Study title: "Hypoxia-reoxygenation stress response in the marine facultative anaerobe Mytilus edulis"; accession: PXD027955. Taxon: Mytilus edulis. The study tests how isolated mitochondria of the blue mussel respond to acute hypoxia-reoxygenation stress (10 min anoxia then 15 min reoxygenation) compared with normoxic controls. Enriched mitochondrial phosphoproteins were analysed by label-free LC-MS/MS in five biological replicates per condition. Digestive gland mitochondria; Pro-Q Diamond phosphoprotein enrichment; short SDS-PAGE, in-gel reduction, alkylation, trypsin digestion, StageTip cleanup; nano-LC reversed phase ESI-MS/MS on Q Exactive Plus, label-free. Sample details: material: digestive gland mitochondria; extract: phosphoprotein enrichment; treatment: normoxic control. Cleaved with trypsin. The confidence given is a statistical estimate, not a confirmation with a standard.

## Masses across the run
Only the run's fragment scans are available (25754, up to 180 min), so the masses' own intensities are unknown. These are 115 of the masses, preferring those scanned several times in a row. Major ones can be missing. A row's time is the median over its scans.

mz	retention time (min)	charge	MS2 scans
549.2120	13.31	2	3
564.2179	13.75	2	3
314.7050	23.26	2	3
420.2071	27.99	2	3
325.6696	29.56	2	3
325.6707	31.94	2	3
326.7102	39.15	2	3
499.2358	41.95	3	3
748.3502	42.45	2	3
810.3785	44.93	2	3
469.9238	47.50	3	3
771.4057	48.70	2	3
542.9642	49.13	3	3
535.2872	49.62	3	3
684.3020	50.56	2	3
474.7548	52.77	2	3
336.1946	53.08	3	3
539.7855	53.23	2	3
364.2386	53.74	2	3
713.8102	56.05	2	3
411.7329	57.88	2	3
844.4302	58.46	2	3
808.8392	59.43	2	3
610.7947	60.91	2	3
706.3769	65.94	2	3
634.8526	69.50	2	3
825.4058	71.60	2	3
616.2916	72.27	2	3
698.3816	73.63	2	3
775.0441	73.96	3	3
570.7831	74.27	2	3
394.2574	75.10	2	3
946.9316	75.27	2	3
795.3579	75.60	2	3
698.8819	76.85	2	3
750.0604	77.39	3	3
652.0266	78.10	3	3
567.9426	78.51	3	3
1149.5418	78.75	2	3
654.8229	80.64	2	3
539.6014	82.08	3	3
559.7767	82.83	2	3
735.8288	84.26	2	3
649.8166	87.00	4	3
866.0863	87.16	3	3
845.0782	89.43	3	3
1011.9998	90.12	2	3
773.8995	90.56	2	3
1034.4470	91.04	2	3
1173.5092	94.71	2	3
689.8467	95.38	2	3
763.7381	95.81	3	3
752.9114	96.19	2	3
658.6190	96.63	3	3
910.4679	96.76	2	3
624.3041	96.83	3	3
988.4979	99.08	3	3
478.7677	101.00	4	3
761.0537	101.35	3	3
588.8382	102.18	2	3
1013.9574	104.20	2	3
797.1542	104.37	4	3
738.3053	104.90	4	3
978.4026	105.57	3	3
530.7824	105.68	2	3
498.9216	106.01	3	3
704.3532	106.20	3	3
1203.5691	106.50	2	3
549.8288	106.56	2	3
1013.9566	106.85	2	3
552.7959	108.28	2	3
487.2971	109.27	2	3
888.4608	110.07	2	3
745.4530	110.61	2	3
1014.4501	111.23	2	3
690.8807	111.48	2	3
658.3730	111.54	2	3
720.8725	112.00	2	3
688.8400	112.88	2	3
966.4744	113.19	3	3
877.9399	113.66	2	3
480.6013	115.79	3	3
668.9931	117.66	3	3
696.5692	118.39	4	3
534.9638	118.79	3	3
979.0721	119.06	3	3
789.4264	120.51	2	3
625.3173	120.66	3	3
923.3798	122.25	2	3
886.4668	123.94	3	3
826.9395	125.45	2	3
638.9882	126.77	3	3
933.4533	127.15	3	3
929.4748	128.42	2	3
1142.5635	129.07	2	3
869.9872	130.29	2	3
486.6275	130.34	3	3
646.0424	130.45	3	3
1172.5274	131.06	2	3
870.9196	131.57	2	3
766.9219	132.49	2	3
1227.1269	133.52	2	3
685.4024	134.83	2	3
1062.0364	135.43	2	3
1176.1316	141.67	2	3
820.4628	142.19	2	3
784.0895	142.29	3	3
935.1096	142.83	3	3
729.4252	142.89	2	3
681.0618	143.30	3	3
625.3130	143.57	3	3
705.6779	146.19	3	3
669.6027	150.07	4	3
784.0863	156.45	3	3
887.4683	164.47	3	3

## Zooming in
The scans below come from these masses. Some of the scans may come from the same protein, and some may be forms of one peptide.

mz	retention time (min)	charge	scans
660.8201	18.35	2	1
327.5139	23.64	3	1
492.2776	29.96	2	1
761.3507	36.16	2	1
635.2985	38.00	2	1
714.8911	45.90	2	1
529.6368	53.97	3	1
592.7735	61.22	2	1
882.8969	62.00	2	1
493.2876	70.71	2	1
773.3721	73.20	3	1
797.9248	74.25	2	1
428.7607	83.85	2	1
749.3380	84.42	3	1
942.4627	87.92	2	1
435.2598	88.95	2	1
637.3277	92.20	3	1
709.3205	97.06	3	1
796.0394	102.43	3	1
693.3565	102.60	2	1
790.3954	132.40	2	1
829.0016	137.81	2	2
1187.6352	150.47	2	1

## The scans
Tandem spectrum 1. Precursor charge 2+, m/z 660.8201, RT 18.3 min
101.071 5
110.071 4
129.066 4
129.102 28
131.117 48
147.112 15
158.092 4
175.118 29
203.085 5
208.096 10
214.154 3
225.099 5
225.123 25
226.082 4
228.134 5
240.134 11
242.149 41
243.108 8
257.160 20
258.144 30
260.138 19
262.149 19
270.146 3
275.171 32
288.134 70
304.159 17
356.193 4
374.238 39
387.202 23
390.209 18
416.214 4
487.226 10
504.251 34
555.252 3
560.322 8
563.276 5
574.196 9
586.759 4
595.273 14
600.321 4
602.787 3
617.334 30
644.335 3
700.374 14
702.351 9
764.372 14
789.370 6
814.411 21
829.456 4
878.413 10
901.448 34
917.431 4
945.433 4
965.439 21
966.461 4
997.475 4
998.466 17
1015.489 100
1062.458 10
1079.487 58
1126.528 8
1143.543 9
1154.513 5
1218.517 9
Marked peaks: y1 +R = 175.118; y2 +S = 262.149; y3 +Q = 390.209; y4 +N = 504.251; y5 +L = 617.334; y6 +M[Oxidation] = 764.372; y7 +N = 878.413; y8 +S = 965.439; y9 +N = 1079.487; b2 +IQ = 242.149; b3 +N = 356.193; y1-NH3 = 158.092; y4-NH3 = 487.226; y6-CH4SO = 700.374; y7-CH4SO = 814.411; y8-CH4SO = 901.448; y9-CH4SO = 1015.489; y9-NH3 = 1062.458; y10-CH4SO = 1143.543; y10-H2O++ = 595.273; b2-NH3 = 225.123; a2 = 214.154; imm Q = 101.071
Candidates, best first:
- IQNSNM[Oxidation]LNQSR | confident
Protein: ATPeV1E (MEDL_6893, A0A8S3Q8I9)

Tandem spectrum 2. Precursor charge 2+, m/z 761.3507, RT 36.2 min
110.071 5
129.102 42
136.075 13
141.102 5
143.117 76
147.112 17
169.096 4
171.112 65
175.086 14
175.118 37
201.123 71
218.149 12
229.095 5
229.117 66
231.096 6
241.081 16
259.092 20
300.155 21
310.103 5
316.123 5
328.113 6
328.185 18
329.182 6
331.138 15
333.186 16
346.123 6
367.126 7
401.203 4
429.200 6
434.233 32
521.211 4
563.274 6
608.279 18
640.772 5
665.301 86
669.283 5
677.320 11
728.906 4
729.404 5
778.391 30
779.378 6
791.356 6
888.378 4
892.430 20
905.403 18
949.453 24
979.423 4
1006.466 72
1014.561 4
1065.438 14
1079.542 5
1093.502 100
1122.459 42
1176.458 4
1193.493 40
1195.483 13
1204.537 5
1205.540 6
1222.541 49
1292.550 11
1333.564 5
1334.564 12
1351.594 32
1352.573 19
Marked peaks: y1 +R = 175.118; y3 +GT = 333.186; y4 +T = 434.233; y5 +C[Propionamide] = 608.279; y6 +G = 665.301; y7 +L = 778.391; y8 +N = 892.430; y9 +G = 949.453; y10 +G = 1006.466; y11 +S = 1093.502; y12 +E = 1222.541; y13 +E = 1351.594; b2 +AV = 171.112; b3 +E = 300.155; b4 +E = 429.200; y12-H2O = 1204.537; y13-H2O = 1333.564; y13-NH3 = 1334.564; a2 = 143.117; a4 = 401.203; int. VE-CO = 201.123; int. VE = 229.117; int. EE-CO = 231.096; int. EE-H2O = 241.081; int. EE = 259.092; int. SGGN = 316.123; int. EES-H2O = 328.113; int. EES = 346.123; y12-H2O 13C = 1205.540
Candidates, best first:
- AVEESGGNLGC[Propionamide]TGTR | probable
Protein: QCR2 (MEDL_49481, A0A8S3U2W9)

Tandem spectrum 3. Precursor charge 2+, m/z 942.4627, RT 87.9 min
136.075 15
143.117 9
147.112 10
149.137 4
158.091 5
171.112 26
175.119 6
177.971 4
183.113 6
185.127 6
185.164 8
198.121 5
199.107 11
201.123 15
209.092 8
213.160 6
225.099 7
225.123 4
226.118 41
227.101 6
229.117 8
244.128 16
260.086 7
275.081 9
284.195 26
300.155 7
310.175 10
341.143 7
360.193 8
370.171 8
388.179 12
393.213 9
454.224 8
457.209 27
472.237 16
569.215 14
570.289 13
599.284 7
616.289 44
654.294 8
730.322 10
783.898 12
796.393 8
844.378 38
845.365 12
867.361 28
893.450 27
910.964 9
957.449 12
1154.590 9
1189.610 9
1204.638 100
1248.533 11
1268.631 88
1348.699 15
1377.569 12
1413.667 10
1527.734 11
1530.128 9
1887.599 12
Marked peaks: y1 +K = 147.112; y2 +Y = 310.175; y3 +M[Oxidation] = 457.209; y4 +L = 570.289; y5 +C[Carbamidomethyl] = 730.322; y7 +LN = 957.449; y10 +PTL = 1268.631; b2 +ID = 229.117; b4 +KD = 472.237; b6 +GS = 616.289; b11 = 1154.590; y3-CH4SO = 393.213; y7-CH4SO = 893.450; y10-CH4SO = 1204.638; b4-H2O = 454.224; a2 = 201.123; int. DGS = 260.086; int. KDGS = 388.179; imm Y = 136.075
Candidates, best first:
- IDKDGSPTLLNC[Carbamidomethyl]LM[Oxidation]YK | confident
Protein: Dolichyl-diphosphooligosaccharide--protein glycosyltransferase subunit STT3A (MEDL_68495, A0A8S3VH14)

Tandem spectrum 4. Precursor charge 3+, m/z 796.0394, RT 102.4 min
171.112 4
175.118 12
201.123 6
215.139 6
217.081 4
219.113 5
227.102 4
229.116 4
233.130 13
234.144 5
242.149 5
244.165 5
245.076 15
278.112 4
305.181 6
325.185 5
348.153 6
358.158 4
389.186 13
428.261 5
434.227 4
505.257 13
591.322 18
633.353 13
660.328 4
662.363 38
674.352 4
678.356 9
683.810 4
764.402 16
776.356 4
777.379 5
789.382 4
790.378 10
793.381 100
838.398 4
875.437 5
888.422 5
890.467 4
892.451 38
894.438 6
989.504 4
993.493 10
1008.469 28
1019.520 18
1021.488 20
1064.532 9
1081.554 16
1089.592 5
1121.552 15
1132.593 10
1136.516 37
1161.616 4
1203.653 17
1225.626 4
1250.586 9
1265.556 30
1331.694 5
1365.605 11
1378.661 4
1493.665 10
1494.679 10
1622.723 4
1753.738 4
Marked peaks: y2 +SK = 234.144; y3 +A = 305.181; y4 +E = 434.227; y5 +A = 505.257; y6 +K = 633.353; y7 +M = 764.402; y9 +DE = 1008.469; y10 +L = 1121.552; y11 +E = 1250.586; y12 +D = 1365.605; y13 +E = 1494.679; b4 = 428.261; b5 +Y = 591.322; b6 +S = 678.356; b7 +D = 793.381; b8 +V = 892.451; b9 +E = 1021.488; b10 +D = 1136.516; b11 +E = 1265.556; b12 +L = 1378.661; b13 +D = 1493.665; b14 +E = 1622.723; b15 +M = 1753.738; b7-NH3 = 776.356; b8-NH3 = 875.437; a9 = 993.493; precursor-NH3+++ = 790.378; int. VE-CO = 201.123; int. LT = 215.139; int. ED-CO = 217.081; int. VE = 229.116; int. ED = 245.076; int. DEL = 358.158; int. EMK = 389.186
Candidates, best first:
- RLTGYSDVEDELDEMKAEASK | confident
Protein: Major facilitator superfamily (MFS) profile domain-containing protein (MEDL_19721, A0A8S3REW9)

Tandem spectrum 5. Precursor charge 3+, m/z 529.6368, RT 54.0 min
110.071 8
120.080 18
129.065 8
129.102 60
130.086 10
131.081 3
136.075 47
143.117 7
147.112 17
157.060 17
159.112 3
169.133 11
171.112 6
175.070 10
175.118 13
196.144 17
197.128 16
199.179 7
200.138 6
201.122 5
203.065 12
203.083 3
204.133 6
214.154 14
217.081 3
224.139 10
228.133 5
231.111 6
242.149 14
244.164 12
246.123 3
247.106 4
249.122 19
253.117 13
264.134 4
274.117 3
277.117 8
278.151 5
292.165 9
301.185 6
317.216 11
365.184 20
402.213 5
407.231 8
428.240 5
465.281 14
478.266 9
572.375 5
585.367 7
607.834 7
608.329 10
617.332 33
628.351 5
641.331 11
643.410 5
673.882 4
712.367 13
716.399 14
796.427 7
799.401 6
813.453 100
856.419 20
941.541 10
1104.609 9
Marked peaks: y1 +R = 175.118; y5 = 617.332; y6 +V = 716.399; y7 +P = 813.453; y7++ = 407.231; y8 +K = 941.541; y9 +Y = 1104.609; b2 +QI = 242.149; y7-NH3 = 796.427; y10-H2O++ = 607.834; y10-NH3++ = 608.329; b2-H2O = 224.139; b4-H2O = 465.281; a2 = 214.154; imm Y = 136.075
Candidates, best first:
- QIIQYKPVSNQLR | confident
Protein: Sperm-associated antigen 17 (MEDL_44394, A0A8S3TS66)
Another precursor seems to contribute: SDGSAYISMK [z=2] - y1 = 147.112; b2 = 203.065; y2 = 278.151; y3 = 365.184; y4 = 478.266; y5 = 641.331; y6 = 712.367; y7 = 799.401; y8 = 856.419

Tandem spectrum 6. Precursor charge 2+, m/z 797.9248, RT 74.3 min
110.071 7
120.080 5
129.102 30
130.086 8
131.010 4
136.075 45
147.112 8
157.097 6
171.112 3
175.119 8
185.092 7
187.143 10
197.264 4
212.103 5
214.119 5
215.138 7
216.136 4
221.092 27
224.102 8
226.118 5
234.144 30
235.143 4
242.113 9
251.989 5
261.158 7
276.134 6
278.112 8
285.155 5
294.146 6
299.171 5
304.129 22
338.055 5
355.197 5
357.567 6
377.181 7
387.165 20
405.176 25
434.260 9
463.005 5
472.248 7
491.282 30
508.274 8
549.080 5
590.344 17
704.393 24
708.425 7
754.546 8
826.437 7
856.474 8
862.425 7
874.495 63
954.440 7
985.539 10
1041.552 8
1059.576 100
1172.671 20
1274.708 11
Marked peaks: y1 +K = 147.112; y2 +S = 234.144; y4 +TV = 434.260; y5 +G = 491.282; y6 +V = 590.344; y7 +N = 704.393; y9 +GL = 874.495; y11 +GQ = 1059.576; y12 +L = 1172.671; b2 +YG = 221.092; y1-H2O = 129.102; y1-NH3 = 130.086; y2-H2O = 216.136; b3-H2O = 304.129; b4-H2O = 405.176; a3 = 294.146; int. VG = 157.097; int. LG = 171.112; int. TL-CO = 187.143; int. NV = 214.119; int. TL = 215.138; int. GLN = 285.155; int. LGQ = 299.171; imm Y = 136.075
Candidates, best first:
- YGTTLGQGLNVGTVSK | confident
Protein: Sperm-associated antigen 17 (MEDL_44394, A0A8S3TS66)

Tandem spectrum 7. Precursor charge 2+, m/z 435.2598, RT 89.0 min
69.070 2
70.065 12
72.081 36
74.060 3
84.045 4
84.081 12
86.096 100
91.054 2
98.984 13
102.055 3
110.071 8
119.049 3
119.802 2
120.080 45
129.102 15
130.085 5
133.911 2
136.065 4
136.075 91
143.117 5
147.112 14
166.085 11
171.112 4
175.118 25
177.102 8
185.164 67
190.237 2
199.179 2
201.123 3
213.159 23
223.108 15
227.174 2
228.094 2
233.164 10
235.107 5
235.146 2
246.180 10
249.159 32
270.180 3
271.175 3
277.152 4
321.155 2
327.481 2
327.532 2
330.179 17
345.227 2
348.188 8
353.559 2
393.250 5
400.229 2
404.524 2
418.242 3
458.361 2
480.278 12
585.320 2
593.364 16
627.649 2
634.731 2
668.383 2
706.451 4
Marked peaks: y1 +K = 147.112; y2 +V = 246.180; y3 +F = 393.250; y4 +S = 480.278; y5 +L = 593.364; y6 +L = 706.451; b2 +YL = 277.152; y1-H2O = 129.102; y1-NH3 = 130.085; a2 = 249.159; int. LL-CO = 199.179; int. LS = 201.123; int. LL = 227.174; int. SF = 235.107; int. LSF-H2O = 330.179; int. LSF = 348.188; imm V = 72.081; imm K-NH3 = 84.081; imm L/I = 86.096; imm F = 120.080; imm Y = 136.075
Candidates, best first:
- YLLSFVK | confident
Protein: Uncharacterized protein (MEDL_41533, A0A8S3T428)

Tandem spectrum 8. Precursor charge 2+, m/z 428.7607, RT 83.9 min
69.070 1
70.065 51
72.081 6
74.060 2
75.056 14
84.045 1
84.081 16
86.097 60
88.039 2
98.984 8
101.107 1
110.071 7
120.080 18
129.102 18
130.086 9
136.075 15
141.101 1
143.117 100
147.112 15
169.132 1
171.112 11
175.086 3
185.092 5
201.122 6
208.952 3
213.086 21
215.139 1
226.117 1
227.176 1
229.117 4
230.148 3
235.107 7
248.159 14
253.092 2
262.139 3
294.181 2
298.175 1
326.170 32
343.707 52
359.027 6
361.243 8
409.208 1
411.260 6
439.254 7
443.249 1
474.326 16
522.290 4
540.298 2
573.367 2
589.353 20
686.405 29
Marked peaks: y1 +K = 147.112; y2 +T = 248.159; y3 +L = 361.243; y4 +L = 474.326; y5 +D = 589.353; y6 +P = 686.405; y6++ = 343.707; b2 +GI = 171.112; y1-H2O = 129.102; y1-NH3 = 130.086; y2-H2O = 230.148; a2 = 143.117; int. PD-CO = 185.092; int. DL-CO = 201.122; int. PD = 213.086; int. LT = 215.139; int. LL = 227.176; int. DL = 229.117; int. IPD = 326.170; int. IPDL = 439.254; int. DLLT = 443.249; int. PDLLT = 540.298; imm P = 70.065; imm T = 74.060; imm K-NH3 = 84.081; imm L/I = 86.097; imm D = 88.039; imm K = 101.107
Candidates, best first:
- GIPDLLTK | confident
Protein: Beta-hexosaminidase (MEDL_60357, A0A8S3UT24)

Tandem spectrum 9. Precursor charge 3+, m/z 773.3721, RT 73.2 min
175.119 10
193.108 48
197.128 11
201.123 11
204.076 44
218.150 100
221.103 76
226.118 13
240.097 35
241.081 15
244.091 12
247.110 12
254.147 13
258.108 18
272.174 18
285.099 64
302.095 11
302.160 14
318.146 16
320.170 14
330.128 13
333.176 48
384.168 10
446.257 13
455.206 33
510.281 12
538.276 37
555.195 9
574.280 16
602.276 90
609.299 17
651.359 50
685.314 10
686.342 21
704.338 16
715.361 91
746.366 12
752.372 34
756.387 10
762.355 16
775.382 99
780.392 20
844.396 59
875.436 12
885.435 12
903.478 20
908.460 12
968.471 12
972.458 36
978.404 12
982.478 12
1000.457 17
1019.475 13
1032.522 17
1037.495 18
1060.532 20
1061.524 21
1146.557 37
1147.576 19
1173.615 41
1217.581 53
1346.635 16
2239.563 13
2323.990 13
Marked peaks: y2 +AK = 218.150; y3 +D = 333.176; y4 +I = 446.257; y6 +EE = 704.338; y7 +A = 775.382; y8 +K = 903.478; y9 +E = 1032.522; y10 +N = 1146.557; y11 +A = 1217.581; y11++ = 609.299; y12 +E = 1346.635; b2 +HM[Oxidation] = 285.099; b3 +V = 384.168; b4 +A = 455.206; b5 +F = 602.276; b6 +I = 715.361; b7 +E = 844.396; b8 +Q = 972.458; y2-NH3 = 201.123; y6-H2O = 686.342; b2-CH4SO = 221.103; b3-CH4SO = 320.170; b5-CH4SO = 538.276; b6-CH4SO = 651.359; b8-CH4SO = 908.460; b9-CH4SO = 1037.495; a5 = 574.280; int. EQ-H2O = 240.097; int. NE = 244.091; int. M[Oxidation]V = 247.110; int. EQ = 258.108; int. M[Oxidation]VA = 318.146; int. AEE = 330.128
Candidates, best first:
- HM[Oxidation]VAFIEQEANEKAEEIDAK | confident
Protein: ATPeV1E (MEDL_6893, A0A8S3Q8I9)

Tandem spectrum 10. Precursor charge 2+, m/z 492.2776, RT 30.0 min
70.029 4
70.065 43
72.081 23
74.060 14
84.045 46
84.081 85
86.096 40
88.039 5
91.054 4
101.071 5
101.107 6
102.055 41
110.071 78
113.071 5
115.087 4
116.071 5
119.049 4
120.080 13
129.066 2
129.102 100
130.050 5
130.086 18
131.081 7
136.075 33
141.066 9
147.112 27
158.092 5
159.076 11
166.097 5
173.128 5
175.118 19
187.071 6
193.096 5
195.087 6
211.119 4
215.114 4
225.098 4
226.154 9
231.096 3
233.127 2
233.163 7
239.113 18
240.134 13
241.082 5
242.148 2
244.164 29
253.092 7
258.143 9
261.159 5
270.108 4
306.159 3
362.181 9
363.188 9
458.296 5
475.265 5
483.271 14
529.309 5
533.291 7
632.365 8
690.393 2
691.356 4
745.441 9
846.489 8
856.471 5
Marked peaks: y1 +K = 147.112; y3 +SE = 363.188; y5 +GL = 533.291; y6 +V = 632.365; y7 +I = 745.441; y8 +T = 846.489; b2 +HT = 239.113; y1-H2O = 129.102; y1-NH3 = 130.086; y2-H2O = 258.143; b7-H2O = 690.393; a2 = 211.119; precursor-H2O++ = 483.271; imm V = 72.081; imm T = 74.060; imm E-H2O = 84.045; imm K-NH3 = 84.081; imm L/I = 86.096; imm K = 101.107; imm E = 102.055; imm H = 110.071
Candidates, best first:
- HTIVGLSEK | confident
Protein: Uncharacterized protein (MEDL_23729, A0A8S3RTI5)

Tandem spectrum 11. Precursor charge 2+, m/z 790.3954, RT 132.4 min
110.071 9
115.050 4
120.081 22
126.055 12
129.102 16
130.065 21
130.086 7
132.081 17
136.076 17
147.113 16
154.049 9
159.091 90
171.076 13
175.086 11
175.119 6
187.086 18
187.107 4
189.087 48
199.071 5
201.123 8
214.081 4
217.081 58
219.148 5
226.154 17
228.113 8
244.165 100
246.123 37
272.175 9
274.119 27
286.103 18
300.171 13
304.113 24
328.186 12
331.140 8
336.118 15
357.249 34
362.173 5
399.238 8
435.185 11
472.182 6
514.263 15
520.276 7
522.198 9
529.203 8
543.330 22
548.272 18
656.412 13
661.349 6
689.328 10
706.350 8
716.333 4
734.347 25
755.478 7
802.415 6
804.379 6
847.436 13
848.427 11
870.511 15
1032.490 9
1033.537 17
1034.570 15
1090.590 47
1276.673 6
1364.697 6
Marked peaks: y1 +K = 147.113; y2 +P = 244.165; y3 +L = 357.249; y4 +W = 543.330; y5 +L = 656.412; y6 +V = 755.478; y7 +D = 870.511; y9 +GY = 1090.590; y10 +W = 1276.673; b2 +SE = 217.081; b3 +S = 304.113; y1-H2O = 129.102; y1-NH3 = 130.086; y2-H2O = 226.154; b2-H2O = 199.071; b3-H2O = 286.103; b4-H2O = 472.182; b5-H2O = 529.203; a2 = 189.087; int. SW-CO = 246.123; int. LW-CO = 272.175; int. SW = 274.119; int. LW = 300.171; int. DVL = 328.186; int. SWG = 331.140; int. GYD = 336.118; int. VLW = 399.238; int. GYDV = 435.185; int. DVLW = 514.263; int. WGYD = 522.198; imm Y = 136.076; imm W = 159.091
Candidates, best first:
- SESWGYDVLWLPK | confident
Protein: Methyltransferase FkbM domain-containing protein (MEDL_57138, A0A8S3URS7)

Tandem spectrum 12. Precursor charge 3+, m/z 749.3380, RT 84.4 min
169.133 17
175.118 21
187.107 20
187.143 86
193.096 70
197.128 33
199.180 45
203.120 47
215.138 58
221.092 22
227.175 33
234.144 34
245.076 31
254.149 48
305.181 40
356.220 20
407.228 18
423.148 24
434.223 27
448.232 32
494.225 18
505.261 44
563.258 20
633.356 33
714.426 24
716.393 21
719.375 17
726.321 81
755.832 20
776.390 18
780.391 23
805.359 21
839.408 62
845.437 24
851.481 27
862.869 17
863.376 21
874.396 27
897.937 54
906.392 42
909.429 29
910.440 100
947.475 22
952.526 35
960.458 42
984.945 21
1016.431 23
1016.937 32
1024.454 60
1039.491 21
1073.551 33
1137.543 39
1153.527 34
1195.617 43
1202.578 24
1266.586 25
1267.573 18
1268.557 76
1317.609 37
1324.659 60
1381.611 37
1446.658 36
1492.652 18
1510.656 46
Against scan 4, this peptide measures about 140.10 Da lighter. Recurring here: scan 4's y2, y3, y4, y5 and y6.
Marked peaks: y2 +SK = 234.144; y3 +A = 305.181; y4 +E = 434.223; y5 +A = 505.261; y6 +K = 633.356; y7 +M[Oxidation] = 780.391; y8 +E = 909.429; y9 +D = 1024.454; y10 +L = 1137.543; y11 +E = 1266.586; y12 +D = 1381.611; y13 +E = 1510.656; y13++ = 755.832; y14++ +V = 805.359; y15++ +D = 862.869; y16++ +S = 906.392; y18++ +GY = 1016.431; b2 +LT = 215.138; y7-CH4SO = 716.393; y8-CH4SO = 845.437; y9-CH4SO = 960.458; y11-CH4SO = 1202.578; y12-CH4SO = 1317.609; y13-CH4SO = 1446.658; y13-H2O = 1492.652; y16-CH4SO++ = 874.396; b2-H2O = 197.128; b3-H2O = 254.149; a2 = 187.143; int. GYSD = 423.148; y15++ 13C = 863.376; y18++ 13C = 1016.937
Candidates, best first:
- LTGYSDVEDELDEM[Oxidation]KAEASK | confident
Protein: Major facilitator superfamily (MFS) profile domain-containing protein (MEDL_19721, A0A8S3REW9)
Another precursor seems to contribute: ILEVNGANIENETHQQVIAR [z=3] - y1 = 175.118; b2 = 227.175; b3 = 356.220; y6 = 714.426; y7 = 851.481; y8 = 952.526; y10 = 1195.617; y11 = 1324.659

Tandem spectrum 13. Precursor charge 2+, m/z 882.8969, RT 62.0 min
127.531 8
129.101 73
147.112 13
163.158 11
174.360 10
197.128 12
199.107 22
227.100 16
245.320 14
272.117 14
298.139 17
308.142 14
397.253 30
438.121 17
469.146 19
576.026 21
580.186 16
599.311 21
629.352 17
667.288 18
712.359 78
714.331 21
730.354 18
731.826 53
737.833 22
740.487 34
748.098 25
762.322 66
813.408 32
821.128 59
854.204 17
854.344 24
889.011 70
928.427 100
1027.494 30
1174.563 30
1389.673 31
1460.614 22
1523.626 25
Marked peaks: y1 +K = 147.112; y3 +HI = 397.253; y5 +SD = 599.311; y6 +D = 714.331; y7 +V = 813.408; y8 +D = 928.427; y9 +V = 1027.494; y10 +F = 1174.563; y13 +GGT = 1389.673; y1-H2O = 129.101
Candidates, best first:
- NNM[Oxidation]GGTFVDVDSDHIK | confident
Protein: Methyltransferase FkbM domain-containing protein (MEDL_57138, A0A8S3URS7)

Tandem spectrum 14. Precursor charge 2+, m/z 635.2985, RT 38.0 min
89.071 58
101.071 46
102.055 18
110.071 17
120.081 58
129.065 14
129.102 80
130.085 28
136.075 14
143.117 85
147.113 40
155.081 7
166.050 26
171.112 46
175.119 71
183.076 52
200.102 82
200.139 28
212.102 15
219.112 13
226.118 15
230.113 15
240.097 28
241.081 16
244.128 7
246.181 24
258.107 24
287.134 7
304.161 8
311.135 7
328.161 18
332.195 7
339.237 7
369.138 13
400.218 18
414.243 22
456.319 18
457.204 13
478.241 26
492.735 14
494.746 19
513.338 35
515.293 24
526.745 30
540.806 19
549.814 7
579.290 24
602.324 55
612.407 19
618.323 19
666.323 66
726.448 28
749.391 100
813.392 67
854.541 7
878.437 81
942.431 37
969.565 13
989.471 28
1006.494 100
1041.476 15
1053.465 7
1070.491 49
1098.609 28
Marked peaks: y1 +R = 175.119; y4 +GVM[Oxidation] = 478.241; y5 +T = 579.290; y6 +S = 666.323; y7 +F = 813.392; y8 +E = 942.431; y9 +Q = 1070.491; b2 +AQ = 200.102; b3 +Q = 328.161; b4 +E = 457.204; y4-CH4SO = 414.243; y5-CH4SO = 515.293; y6-CH4SO = 602.324; y7-CH4SO = 749.391; y8-CH4SO = 878.437; y9-CH4SO = 1006.494; y9-NH3 = 1053.465; y9-H2O++ = 526.745; b2-NH3 = 183.076; b3-NH3 = 311.135; imm Q = 101.071; imm E = 102.055; imm F = 120.081
Candidates, best first:
- AQQEFSTGVM[Oxidation]R | confident
Protein: Secretory carrier-associated membrane protein (MEDL_32525, A0A8S3SJW0)

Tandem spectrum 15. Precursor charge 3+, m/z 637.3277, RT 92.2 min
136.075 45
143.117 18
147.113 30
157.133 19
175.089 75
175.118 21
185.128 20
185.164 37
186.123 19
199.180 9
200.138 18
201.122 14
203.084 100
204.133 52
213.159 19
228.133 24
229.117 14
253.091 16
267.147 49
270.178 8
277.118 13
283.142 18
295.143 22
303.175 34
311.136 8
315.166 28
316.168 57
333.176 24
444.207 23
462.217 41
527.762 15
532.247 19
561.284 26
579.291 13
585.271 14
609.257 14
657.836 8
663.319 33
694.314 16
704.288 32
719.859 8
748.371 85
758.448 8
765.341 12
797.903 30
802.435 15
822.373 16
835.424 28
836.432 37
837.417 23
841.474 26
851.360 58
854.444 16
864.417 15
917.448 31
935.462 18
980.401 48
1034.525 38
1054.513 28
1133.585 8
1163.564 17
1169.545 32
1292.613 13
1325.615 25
Marked peaks: y1 +K = 147.113; y2 +G = 204.133; y3 +E = 333.176; y4 +E = 462.217; y5 +V = 561.284; y7 +QL = 802.435; y8 +D = 917.448; y9 +H = 1054.513; y9++ = 527.762; y10 +D = 1169.545; y10++ = 585.271; y12 +GV = 1325.615; y12++ = 663.319; y13++ +L = 719.859; y14++ +G = 748.371; y15++ +V = 797.903; y16++ +L = 854.444; b2 +MA = 203.084; b3 +L = 316.168; y2-H2O = 186.123; y3-H2O = 315.166; y4-H2O = 444.207; a2 = 175.089; int. AL-CO = 157.133; int. AL = 185.128; int. LV-CO = 185.164; int. VE-CO = 201.122; int. LV = 213.159; int. GLG = 228.133; int. VE = 229.117; int. DH = 253.091; int. LVG = 270.178
Candidates, best first:
- MALVGLGVDHDQLVEEGK | confident
Protein: QCR2 (MEDL_49481, A0A8S3U2W9)

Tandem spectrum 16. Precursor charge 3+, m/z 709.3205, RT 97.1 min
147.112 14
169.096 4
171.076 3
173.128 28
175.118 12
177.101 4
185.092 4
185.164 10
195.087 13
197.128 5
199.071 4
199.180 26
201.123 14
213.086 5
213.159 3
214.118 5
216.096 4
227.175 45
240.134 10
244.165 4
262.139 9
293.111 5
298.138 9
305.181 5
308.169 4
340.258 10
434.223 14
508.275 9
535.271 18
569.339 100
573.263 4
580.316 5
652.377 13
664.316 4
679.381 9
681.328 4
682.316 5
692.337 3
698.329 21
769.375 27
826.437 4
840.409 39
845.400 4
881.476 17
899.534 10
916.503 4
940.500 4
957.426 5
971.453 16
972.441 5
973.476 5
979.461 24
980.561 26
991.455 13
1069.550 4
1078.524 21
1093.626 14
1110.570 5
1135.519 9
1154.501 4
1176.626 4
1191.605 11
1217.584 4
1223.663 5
Marked peaks: y1 +K = 147.112; y3 +SA = 305.181; y4 +E = 434.223; y5 +T = 535.271; y6 +Y = 698.329; y7 +A = 769.375; y8 +A = 840.409; y9 +M = 971.453; b2 +VN = 214.118; b9 = 991.455; b10 +Y = 1154.501; y2-NH3 = 201.123; b7-H2O = 681.328; b7-NH3 = 682.316
Candidates, best first:
- VNAQSQAYEYMAAYTESAK via the M+1 peak | confident
Protein: COP9 signalosome complex subunit 5 (MEDL_62249, A0A8S3V759)

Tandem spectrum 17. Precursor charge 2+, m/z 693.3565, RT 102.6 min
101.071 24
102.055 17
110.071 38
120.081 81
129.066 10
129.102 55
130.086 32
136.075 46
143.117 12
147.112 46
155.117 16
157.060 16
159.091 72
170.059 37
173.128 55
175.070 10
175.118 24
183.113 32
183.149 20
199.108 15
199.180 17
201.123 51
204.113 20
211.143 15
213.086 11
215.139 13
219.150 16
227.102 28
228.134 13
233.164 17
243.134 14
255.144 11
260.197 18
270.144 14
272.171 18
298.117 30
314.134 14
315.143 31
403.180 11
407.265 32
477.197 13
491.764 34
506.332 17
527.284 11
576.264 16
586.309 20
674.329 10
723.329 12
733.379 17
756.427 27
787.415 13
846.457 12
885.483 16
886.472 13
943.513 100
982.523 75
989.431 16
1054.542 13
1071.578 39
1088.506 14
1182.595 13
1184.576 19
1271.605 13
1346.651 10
Marked peaks: nothing assigned
Candidates, best first: no confident match

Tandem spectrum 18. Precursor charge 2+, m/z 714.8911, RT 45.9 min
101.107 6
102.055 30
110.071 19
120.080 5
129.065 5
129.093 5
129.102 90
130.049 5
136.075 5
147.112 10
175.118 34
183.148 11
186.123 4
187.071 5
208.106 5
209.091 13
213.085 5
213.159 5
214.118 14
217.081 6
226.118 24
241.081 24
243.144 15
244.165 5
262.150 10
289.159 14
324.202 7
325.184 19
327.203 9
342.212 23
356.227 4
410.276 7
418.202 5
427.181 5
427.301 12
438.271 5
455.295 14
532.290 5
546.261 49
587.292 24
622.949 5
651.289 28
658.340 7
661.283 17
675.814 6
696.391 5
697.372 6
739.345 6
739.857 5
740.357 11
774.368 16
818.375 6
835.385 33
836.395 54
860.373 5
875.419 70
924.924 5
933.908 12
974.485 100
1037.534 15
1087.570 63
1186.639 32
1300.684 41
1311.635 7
Marked peaks: y1 +R = 175.118; y2 +N = 289.159; y3 +E = 418.202; y4 +Q = 546.261; y5 +D = 661.283; y6 +I = 774.368; y7 +T = 875.419; y8 +V = 974.485; y9 +I = 1087.570; y10 +V = 1186.639; y11 +N = 1300.684; b2 +KN = 243.144; b3 +V = 342.212; b4 +I = 455.295; b2-NH3 = 226.118; b3-H2O = 324.202; b3-NH3 = 325.184; b4-NH3 = 438.271; a1 = 101.107; a4 = 427.301; int. NV-CO = 186.123; int. VI = 213.159; int. NV = 214.118; int. NVI = 327.203; imm E = 102.055
Candidates, best first:
- KNVIVTIDQENR | confident
Protein: ATPeV1E (MEDL_6893, A0A8S3Q8I9)

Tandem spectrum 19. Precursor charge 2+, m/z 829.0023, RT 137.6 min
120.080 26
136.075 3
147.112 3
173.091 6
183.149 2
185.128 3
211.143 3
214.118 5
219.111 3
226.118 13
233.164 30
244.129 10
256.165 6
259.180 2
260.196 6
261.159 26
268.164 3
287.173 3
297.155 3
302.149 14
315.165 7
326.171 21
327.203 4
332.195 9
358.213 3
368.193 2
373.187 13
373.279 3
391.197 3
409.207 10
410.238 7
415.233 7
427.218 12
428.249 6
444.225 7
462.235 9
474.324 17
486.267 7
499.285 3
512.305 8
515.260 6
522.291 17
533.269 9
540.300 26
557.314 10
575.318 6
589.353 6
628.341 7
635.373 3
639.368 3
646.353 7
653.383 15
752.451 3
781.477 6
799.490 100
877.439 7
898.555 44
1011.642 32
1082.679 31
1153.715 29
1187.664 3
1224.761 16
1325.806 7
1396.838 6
Marked peaks: y1 +K = 147.112; y2 +I = 260.196; y3 +L = 373.279; y4 +T = 474.324; y5 +D = 589.353; y7 +PL = 799.490; y8 +V = 898.555; y9 +L = 1011.642; y10 +A = 1082.679; y11 +A = 1153.715; y12 +A = 1224.761; y13 +T = 1325.806; y14 +A = 1396.838; b2 +IF = 261.159; b3 +A = 332.195; b6 +TAA = 575.318; b7 +A = 646.353; y7-H2O = 781.477; b4-H2O = 415.233; b5-H2O = 486.267; b7-H2O = 628.341; a2 = 233.164; int. AT = 173.091; int. PL-CO = 183.149; int. AL = 185.128; int. PL = 211.143; int. AAA = 214.118; int. FA = 219.111; int. ATA-H2O = 226.118; int. ATA = 244.129; int. AAL = 256.165; int. ATAA = 315.165; int. PLD = 326.171; int. AAAL = 327.203; int. FATA = 391.197; int. PLDT = 427.218; int. PLDTL = 540.300; int. PLDTLI = 653.383; imm F = 120.080
Candidates, best first:
- IFATAAALVPLDTLIK | confident
Protein: AtuD (MEDL_7309, A0A8S3Q7W6)

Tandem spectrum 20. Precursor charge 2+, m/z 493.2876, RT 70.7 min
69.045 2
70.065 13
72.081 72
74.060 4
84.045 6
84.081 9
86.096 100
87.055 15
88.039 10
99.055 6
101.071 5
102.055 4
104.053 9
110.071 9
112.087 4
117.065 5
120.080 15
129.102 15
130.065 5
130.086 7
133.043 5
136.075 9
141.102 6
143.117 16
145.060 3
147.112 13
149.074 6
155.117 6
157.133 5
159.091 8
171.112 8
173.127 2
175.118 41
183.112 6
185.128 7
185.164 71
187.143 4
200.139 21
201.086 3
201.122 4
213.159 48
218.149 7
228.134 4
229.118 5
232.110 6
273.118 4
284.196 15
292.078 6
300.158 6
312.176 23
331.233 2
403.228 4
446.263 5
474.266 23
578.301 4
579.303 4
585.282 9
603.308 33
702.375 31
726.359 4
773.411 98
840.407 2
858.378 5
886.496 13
Marked peaks: y1 +R = 175.118; y3 +LD = 403.228; y4 +A = 474.266; y5 +E = 603.308; y6 +V = 702.375; y7 +A = 773.411; y8 +L = 886.496; b2 +VL = 213.159; b3 +A = 284.196; y2-NH3 = 273.118; a2 = 185.164; int. AV-CO = 143.117; int. LA-CO = 157.133; int. AV = 171.112; int. LA = 185.128; int. EA = 201.086; int. VE-CO = 201.122; int. VE = 229.118; imm V = 72.081; imm E-H2O = 84.045; imm L/I = 86.096; imm D = 88.039; imm E = 102.055; imm R-NH3 = 112.087
Candidates, best first:
- VLAVEALDR | confident
Protein: Methyltransferase FkbM domain-containing protein (MEDL_57138, A0A8S3URS7)

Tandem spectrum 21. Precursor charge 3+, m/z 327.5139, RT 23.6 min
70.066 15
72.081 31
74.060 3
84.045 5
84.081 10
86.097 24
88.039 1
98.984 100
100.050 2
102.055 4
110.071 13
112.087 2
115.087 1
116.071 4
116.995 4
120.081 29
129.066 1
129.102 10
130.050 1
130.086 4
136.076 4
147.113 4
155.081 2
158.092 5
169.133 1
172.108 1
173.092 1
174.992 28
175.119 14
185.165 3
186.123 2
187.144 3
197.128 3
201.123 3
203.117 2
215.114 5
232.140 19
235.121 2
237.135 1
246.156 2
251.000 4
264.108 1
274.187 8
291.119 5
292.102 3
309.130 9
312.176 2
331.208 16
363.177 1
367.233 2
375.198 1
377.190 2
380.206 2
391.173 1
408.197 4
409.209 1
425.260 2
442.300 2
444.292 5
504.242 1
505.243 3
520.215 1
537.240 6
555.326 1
Marked peaks: y1 +R = 175.119; y2 +G = 232.140; y3 +V = 331.208; y4 +L = 444.292; b3 +GNH = 309.130; b4 +V = 408.197; b5 +E = 537.240; b7++ +LV = 375.198; y1-NH3 = 158.092; y2-NH3 = 215.114; y5-H2O = 555.326; b3-H2O = 291.119; b3-NH3 = 292.102; b4-NH3 = 391.173; b5-NH3 = 520.215; a4 = 380.206; imm V = 72.081; imm E-H2O = 84.045; imm L/I = 86.097; imm E = 102.055; imm H = 110.071; imm R-NH3 = 112.087
Candidates, best first:
- GNHVELVGR | confident
Protein: Large ribosomal subunit protein mL49 (MEDL_61967, A0A8S3UYR2)

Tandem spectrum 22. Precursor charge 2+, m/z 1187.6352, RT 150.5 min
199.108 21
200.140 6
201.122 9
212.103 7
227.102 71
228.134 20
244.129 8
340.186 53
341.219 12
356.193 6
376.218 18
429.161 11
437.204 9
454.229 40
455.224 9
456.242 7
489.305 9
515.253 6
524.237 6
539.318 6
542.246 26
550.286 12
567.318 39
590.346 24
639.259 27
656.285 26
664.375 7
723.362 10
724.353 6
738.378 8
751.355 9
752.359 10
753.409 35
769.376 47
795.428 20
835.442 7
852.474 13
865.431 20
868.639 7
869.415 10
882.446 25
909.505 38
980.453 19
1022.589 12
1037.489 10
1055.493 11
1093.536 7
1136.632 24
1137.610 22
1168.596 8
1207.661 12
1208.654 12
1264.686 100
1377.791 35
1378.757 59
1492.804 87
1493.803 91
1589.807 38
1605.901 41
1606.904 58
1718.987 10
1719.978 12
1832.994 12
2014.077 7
Marked peaks: y4 = 376.218; y5 +L = 489.305; y6 +T = 590.346; y7 +Y = 753.409; y8 +V = 852.474; y9 +G = 909.505; y10 +I = 1022.589; y11 +N = 1136.632; y12 +A = 1207.661; y13 +G = 1264.686; y14 +I = 1377.791; y15 +D = 1492.804; y16 +I = 1605.901; y17 +L = 1718.987; y18 +N = 1832.994; b4 = 429.161; b5 +L = 542.246; b6 +N = 656.285; b7 +L = 769.376; b8 +I = 882.446; y2-H2O = 200.140; y2-NH3 = 201.122; y8-NH3 = 835.442; y15-NH3++ = 738.378; b5-H2O = 524.237; b6-NH3 = 639.259; b7-H2O = 751.355; b7-NH3 = 752.359; b8-NH3 = 865.431; b9-NH3 = 980.453; b10-NH3 = 1093.536; int. PE-CO = 199.108; int. PE = 227.102; int. LN = 228.134; int. PEL = 340.186; int. LNL = 341.219; int. IGAN = 356.193; int. PELN = 454.229; int. NLID = 456.242; int. PELNL = 567.318; y12 13C = 1208.654; y15 13C = 1493.803; y16 13C = 1606.904; y17 13C = 1719.978
Candidates, best first:
- SDPELNLIDIGANIGVYTLSAAK | confident
Protein: Methyltransferase FkbM domain-containing protein (MEDL_57138, A0A8S3URS7)

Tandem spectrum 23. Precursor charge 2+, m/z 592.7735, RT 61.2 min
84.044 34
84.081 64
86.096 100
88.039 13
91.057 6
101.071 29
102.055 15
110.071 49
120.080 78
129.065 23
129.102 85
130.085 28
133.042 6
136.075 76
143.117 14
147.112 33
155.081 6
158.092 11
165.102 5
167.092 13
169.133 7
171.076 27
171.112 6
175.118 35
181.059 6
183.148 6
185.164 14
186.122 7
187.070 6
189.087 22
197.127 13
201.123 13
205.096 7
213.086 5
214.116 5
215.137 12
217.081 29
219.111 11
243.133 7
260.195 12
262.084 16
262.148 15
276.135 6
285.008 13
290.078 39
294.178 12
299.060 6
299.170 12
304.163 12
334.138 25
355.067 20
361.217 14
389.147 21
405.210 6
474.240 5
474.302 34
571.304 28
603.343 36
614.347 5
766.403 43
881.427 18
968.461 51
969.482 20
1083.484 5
Marked peaks: y1 +R = 175.118; y2 +S = 262.148; y3 +V = 361.217; y4 +L = 474.302; y5 +E = 603.343; y6 +Y = 766.403; y7 +D = 881.427; y8 +S = 968.461; y9 +N[Deamidated] = 1083.484; b2 +TN[Deamidated] = 217.081; y1-NH3 = 158.092; a2 = 189.087; imm E-H2O = 84.044; imm L/I = 86.096; imm D = 88.039; imm E = 102.055; imm Y = 136.075
Candidates, best first:
- TN[Deamidated]SDYELVSR | confident
Protein: Sodium-dependent proline transporter,Sodium- and chloride-dependent neutral and basic amino acid transporter B(0+),Sodium- and chloride-dependent glycine transporter 2 (MEDL_45604, A0A8S3TTL9)

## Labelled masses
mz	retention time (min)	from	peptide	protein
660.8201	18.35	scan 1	IQNSNM[Oxidation]LNQSR	ATPeV1E (A0A8S3Q8I9)
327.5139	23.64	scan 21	GNHVELVGR	Large ribosomal subunit protein mL49 (A0A8S3UYR2)
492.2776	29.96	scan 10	HTIVGLSEK	Uncharacterized protein (A0A8S3RTI5)
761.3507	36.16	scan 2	AVEESGGNLGC[Propionamide]TGTR	QCR2 (A0A8S3U2W9)
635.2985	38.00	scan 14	AQQEFSTGVM[Oxidation]R	Secretory carrier-associated membrane protein (A0A8S3SJW0)
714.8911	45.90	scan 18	KNVIVTIDQENR	ATPeV1E (A0A8S3Q8I9)
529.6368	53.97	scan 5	QIIQYKPVSNQLR	Sperm-associated antigen 17 (A0A8S3TS66)
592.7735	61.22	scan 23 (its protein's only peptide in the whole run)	TN[Deamidated]SDYELVSR	Sodium-dependent proline transporter,Sodium- and chloride-dependent neutral and basic amino acid transporter B(0+),Sodium- and chloride-dependent glycine transporter 2 (A0A8S3TTL9) (rests on one peptide)
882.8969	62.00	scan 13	NNM[Oxidation]GGTFVDVDSDHIK	Methyltransferase FkbM domain-containing protein (A0A8S3URS7)
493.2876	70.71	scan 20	VLAVEALDR	Methyltransferase FkbM domain-containing protein (A0A8S3URS7)
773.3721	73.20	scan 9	HM[Oxidation]VAFIEQEANEKAEEIDAK	ATPeV1E (A0A8S3Q8I9)
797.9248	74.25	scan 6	YGTTLGQGLNVGTVSK	Sperm-associated antigen 17 (A0A8S3TS66)
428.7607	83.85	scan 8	GIPDLLTK	Beta-hexosaminidase (A0A8S3UT24)
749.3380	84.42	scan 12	LTGYSDVEDELDEM[Oxidation]KAEASK	Major facilitator superfamily (MFS) profile domain-containing protein (A0A8S3REW9)
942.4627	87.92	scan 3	IDKDGSPTLLNC[Carbamidomethyl]LM[Oxidation]YK	Dolichyl-diphosphooligosaccharide--protein glycosyltransferase subunit STT3A (A0A8S3VH14)
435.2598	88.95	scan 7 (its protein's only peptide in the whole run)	YLLSFVK	Uncharacterized protein (A0A8S3T428) (rests on one peptide)
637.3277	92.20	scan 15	MALVGLGVDHDQLVEEGK	QCR2 (A0A8S3U2W9)
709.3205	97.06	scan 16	VNAQSQAYEYMAAYTESAK via the M+1 peak	COP9 signalosome complex subunit 5 (A0A8S3V759)
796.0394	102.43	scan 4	RLTGYSDVEDELDEMKAEASK	Major facilitator superfamily (MFS) profile domain-containing protein (A0A8S3REW9)
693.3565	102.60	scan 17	unknown	-
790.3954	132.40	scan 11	SESWGYDVLWLPK	Methyltransferase FkbM domain-containing protein (A0A8S3URS7)
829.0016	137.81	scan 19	IFATAAALVPLDTLIK	AtuD (A0A8S3Q7W6)
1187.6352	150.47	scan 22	SDPELNLIDIGANIGVYTLSAAK	Methyltransferase FkbM domain-containing protein (A0A8S3URS7)

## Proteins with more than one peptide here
- Scans 1, 9 and 18: 3 peptides of ATPeV1E (MEDL_6893, A0A8S3Q8I9). These scans cover residues 14-33, 70-80 and 161-172 of its 179 residues.
- Scans 2 and 15: 2 peptides of QCR2 (MEDL_49481, A0A8S3U2W9). These scans cover residues 101-115 and 214-231 of its 531 residues.
- Scans 4 and 12: 2 peptides of Major facilitator superfamily (MFS) profile domain-containing protein (MEDL_19721, A0A8S3REW9). These scans cover residues 278-298 of its 550 residues.
- Scans 5 and 6: 2 peptides of Sperm-associated antigen 17 (MEDL_44394, A0A8S3TS66). These scans cover residues 411-426 and 444-456 of its 1246 residues.
- Scans 11, 13, 20 and 22: 4 peptides of Methyltransferase FkbM domain-containing protein (MEDL_57138, A0A8S3URS7). These scans cover residues 131-153, 158-166, 205-220 and 325-337 of its 338 residues.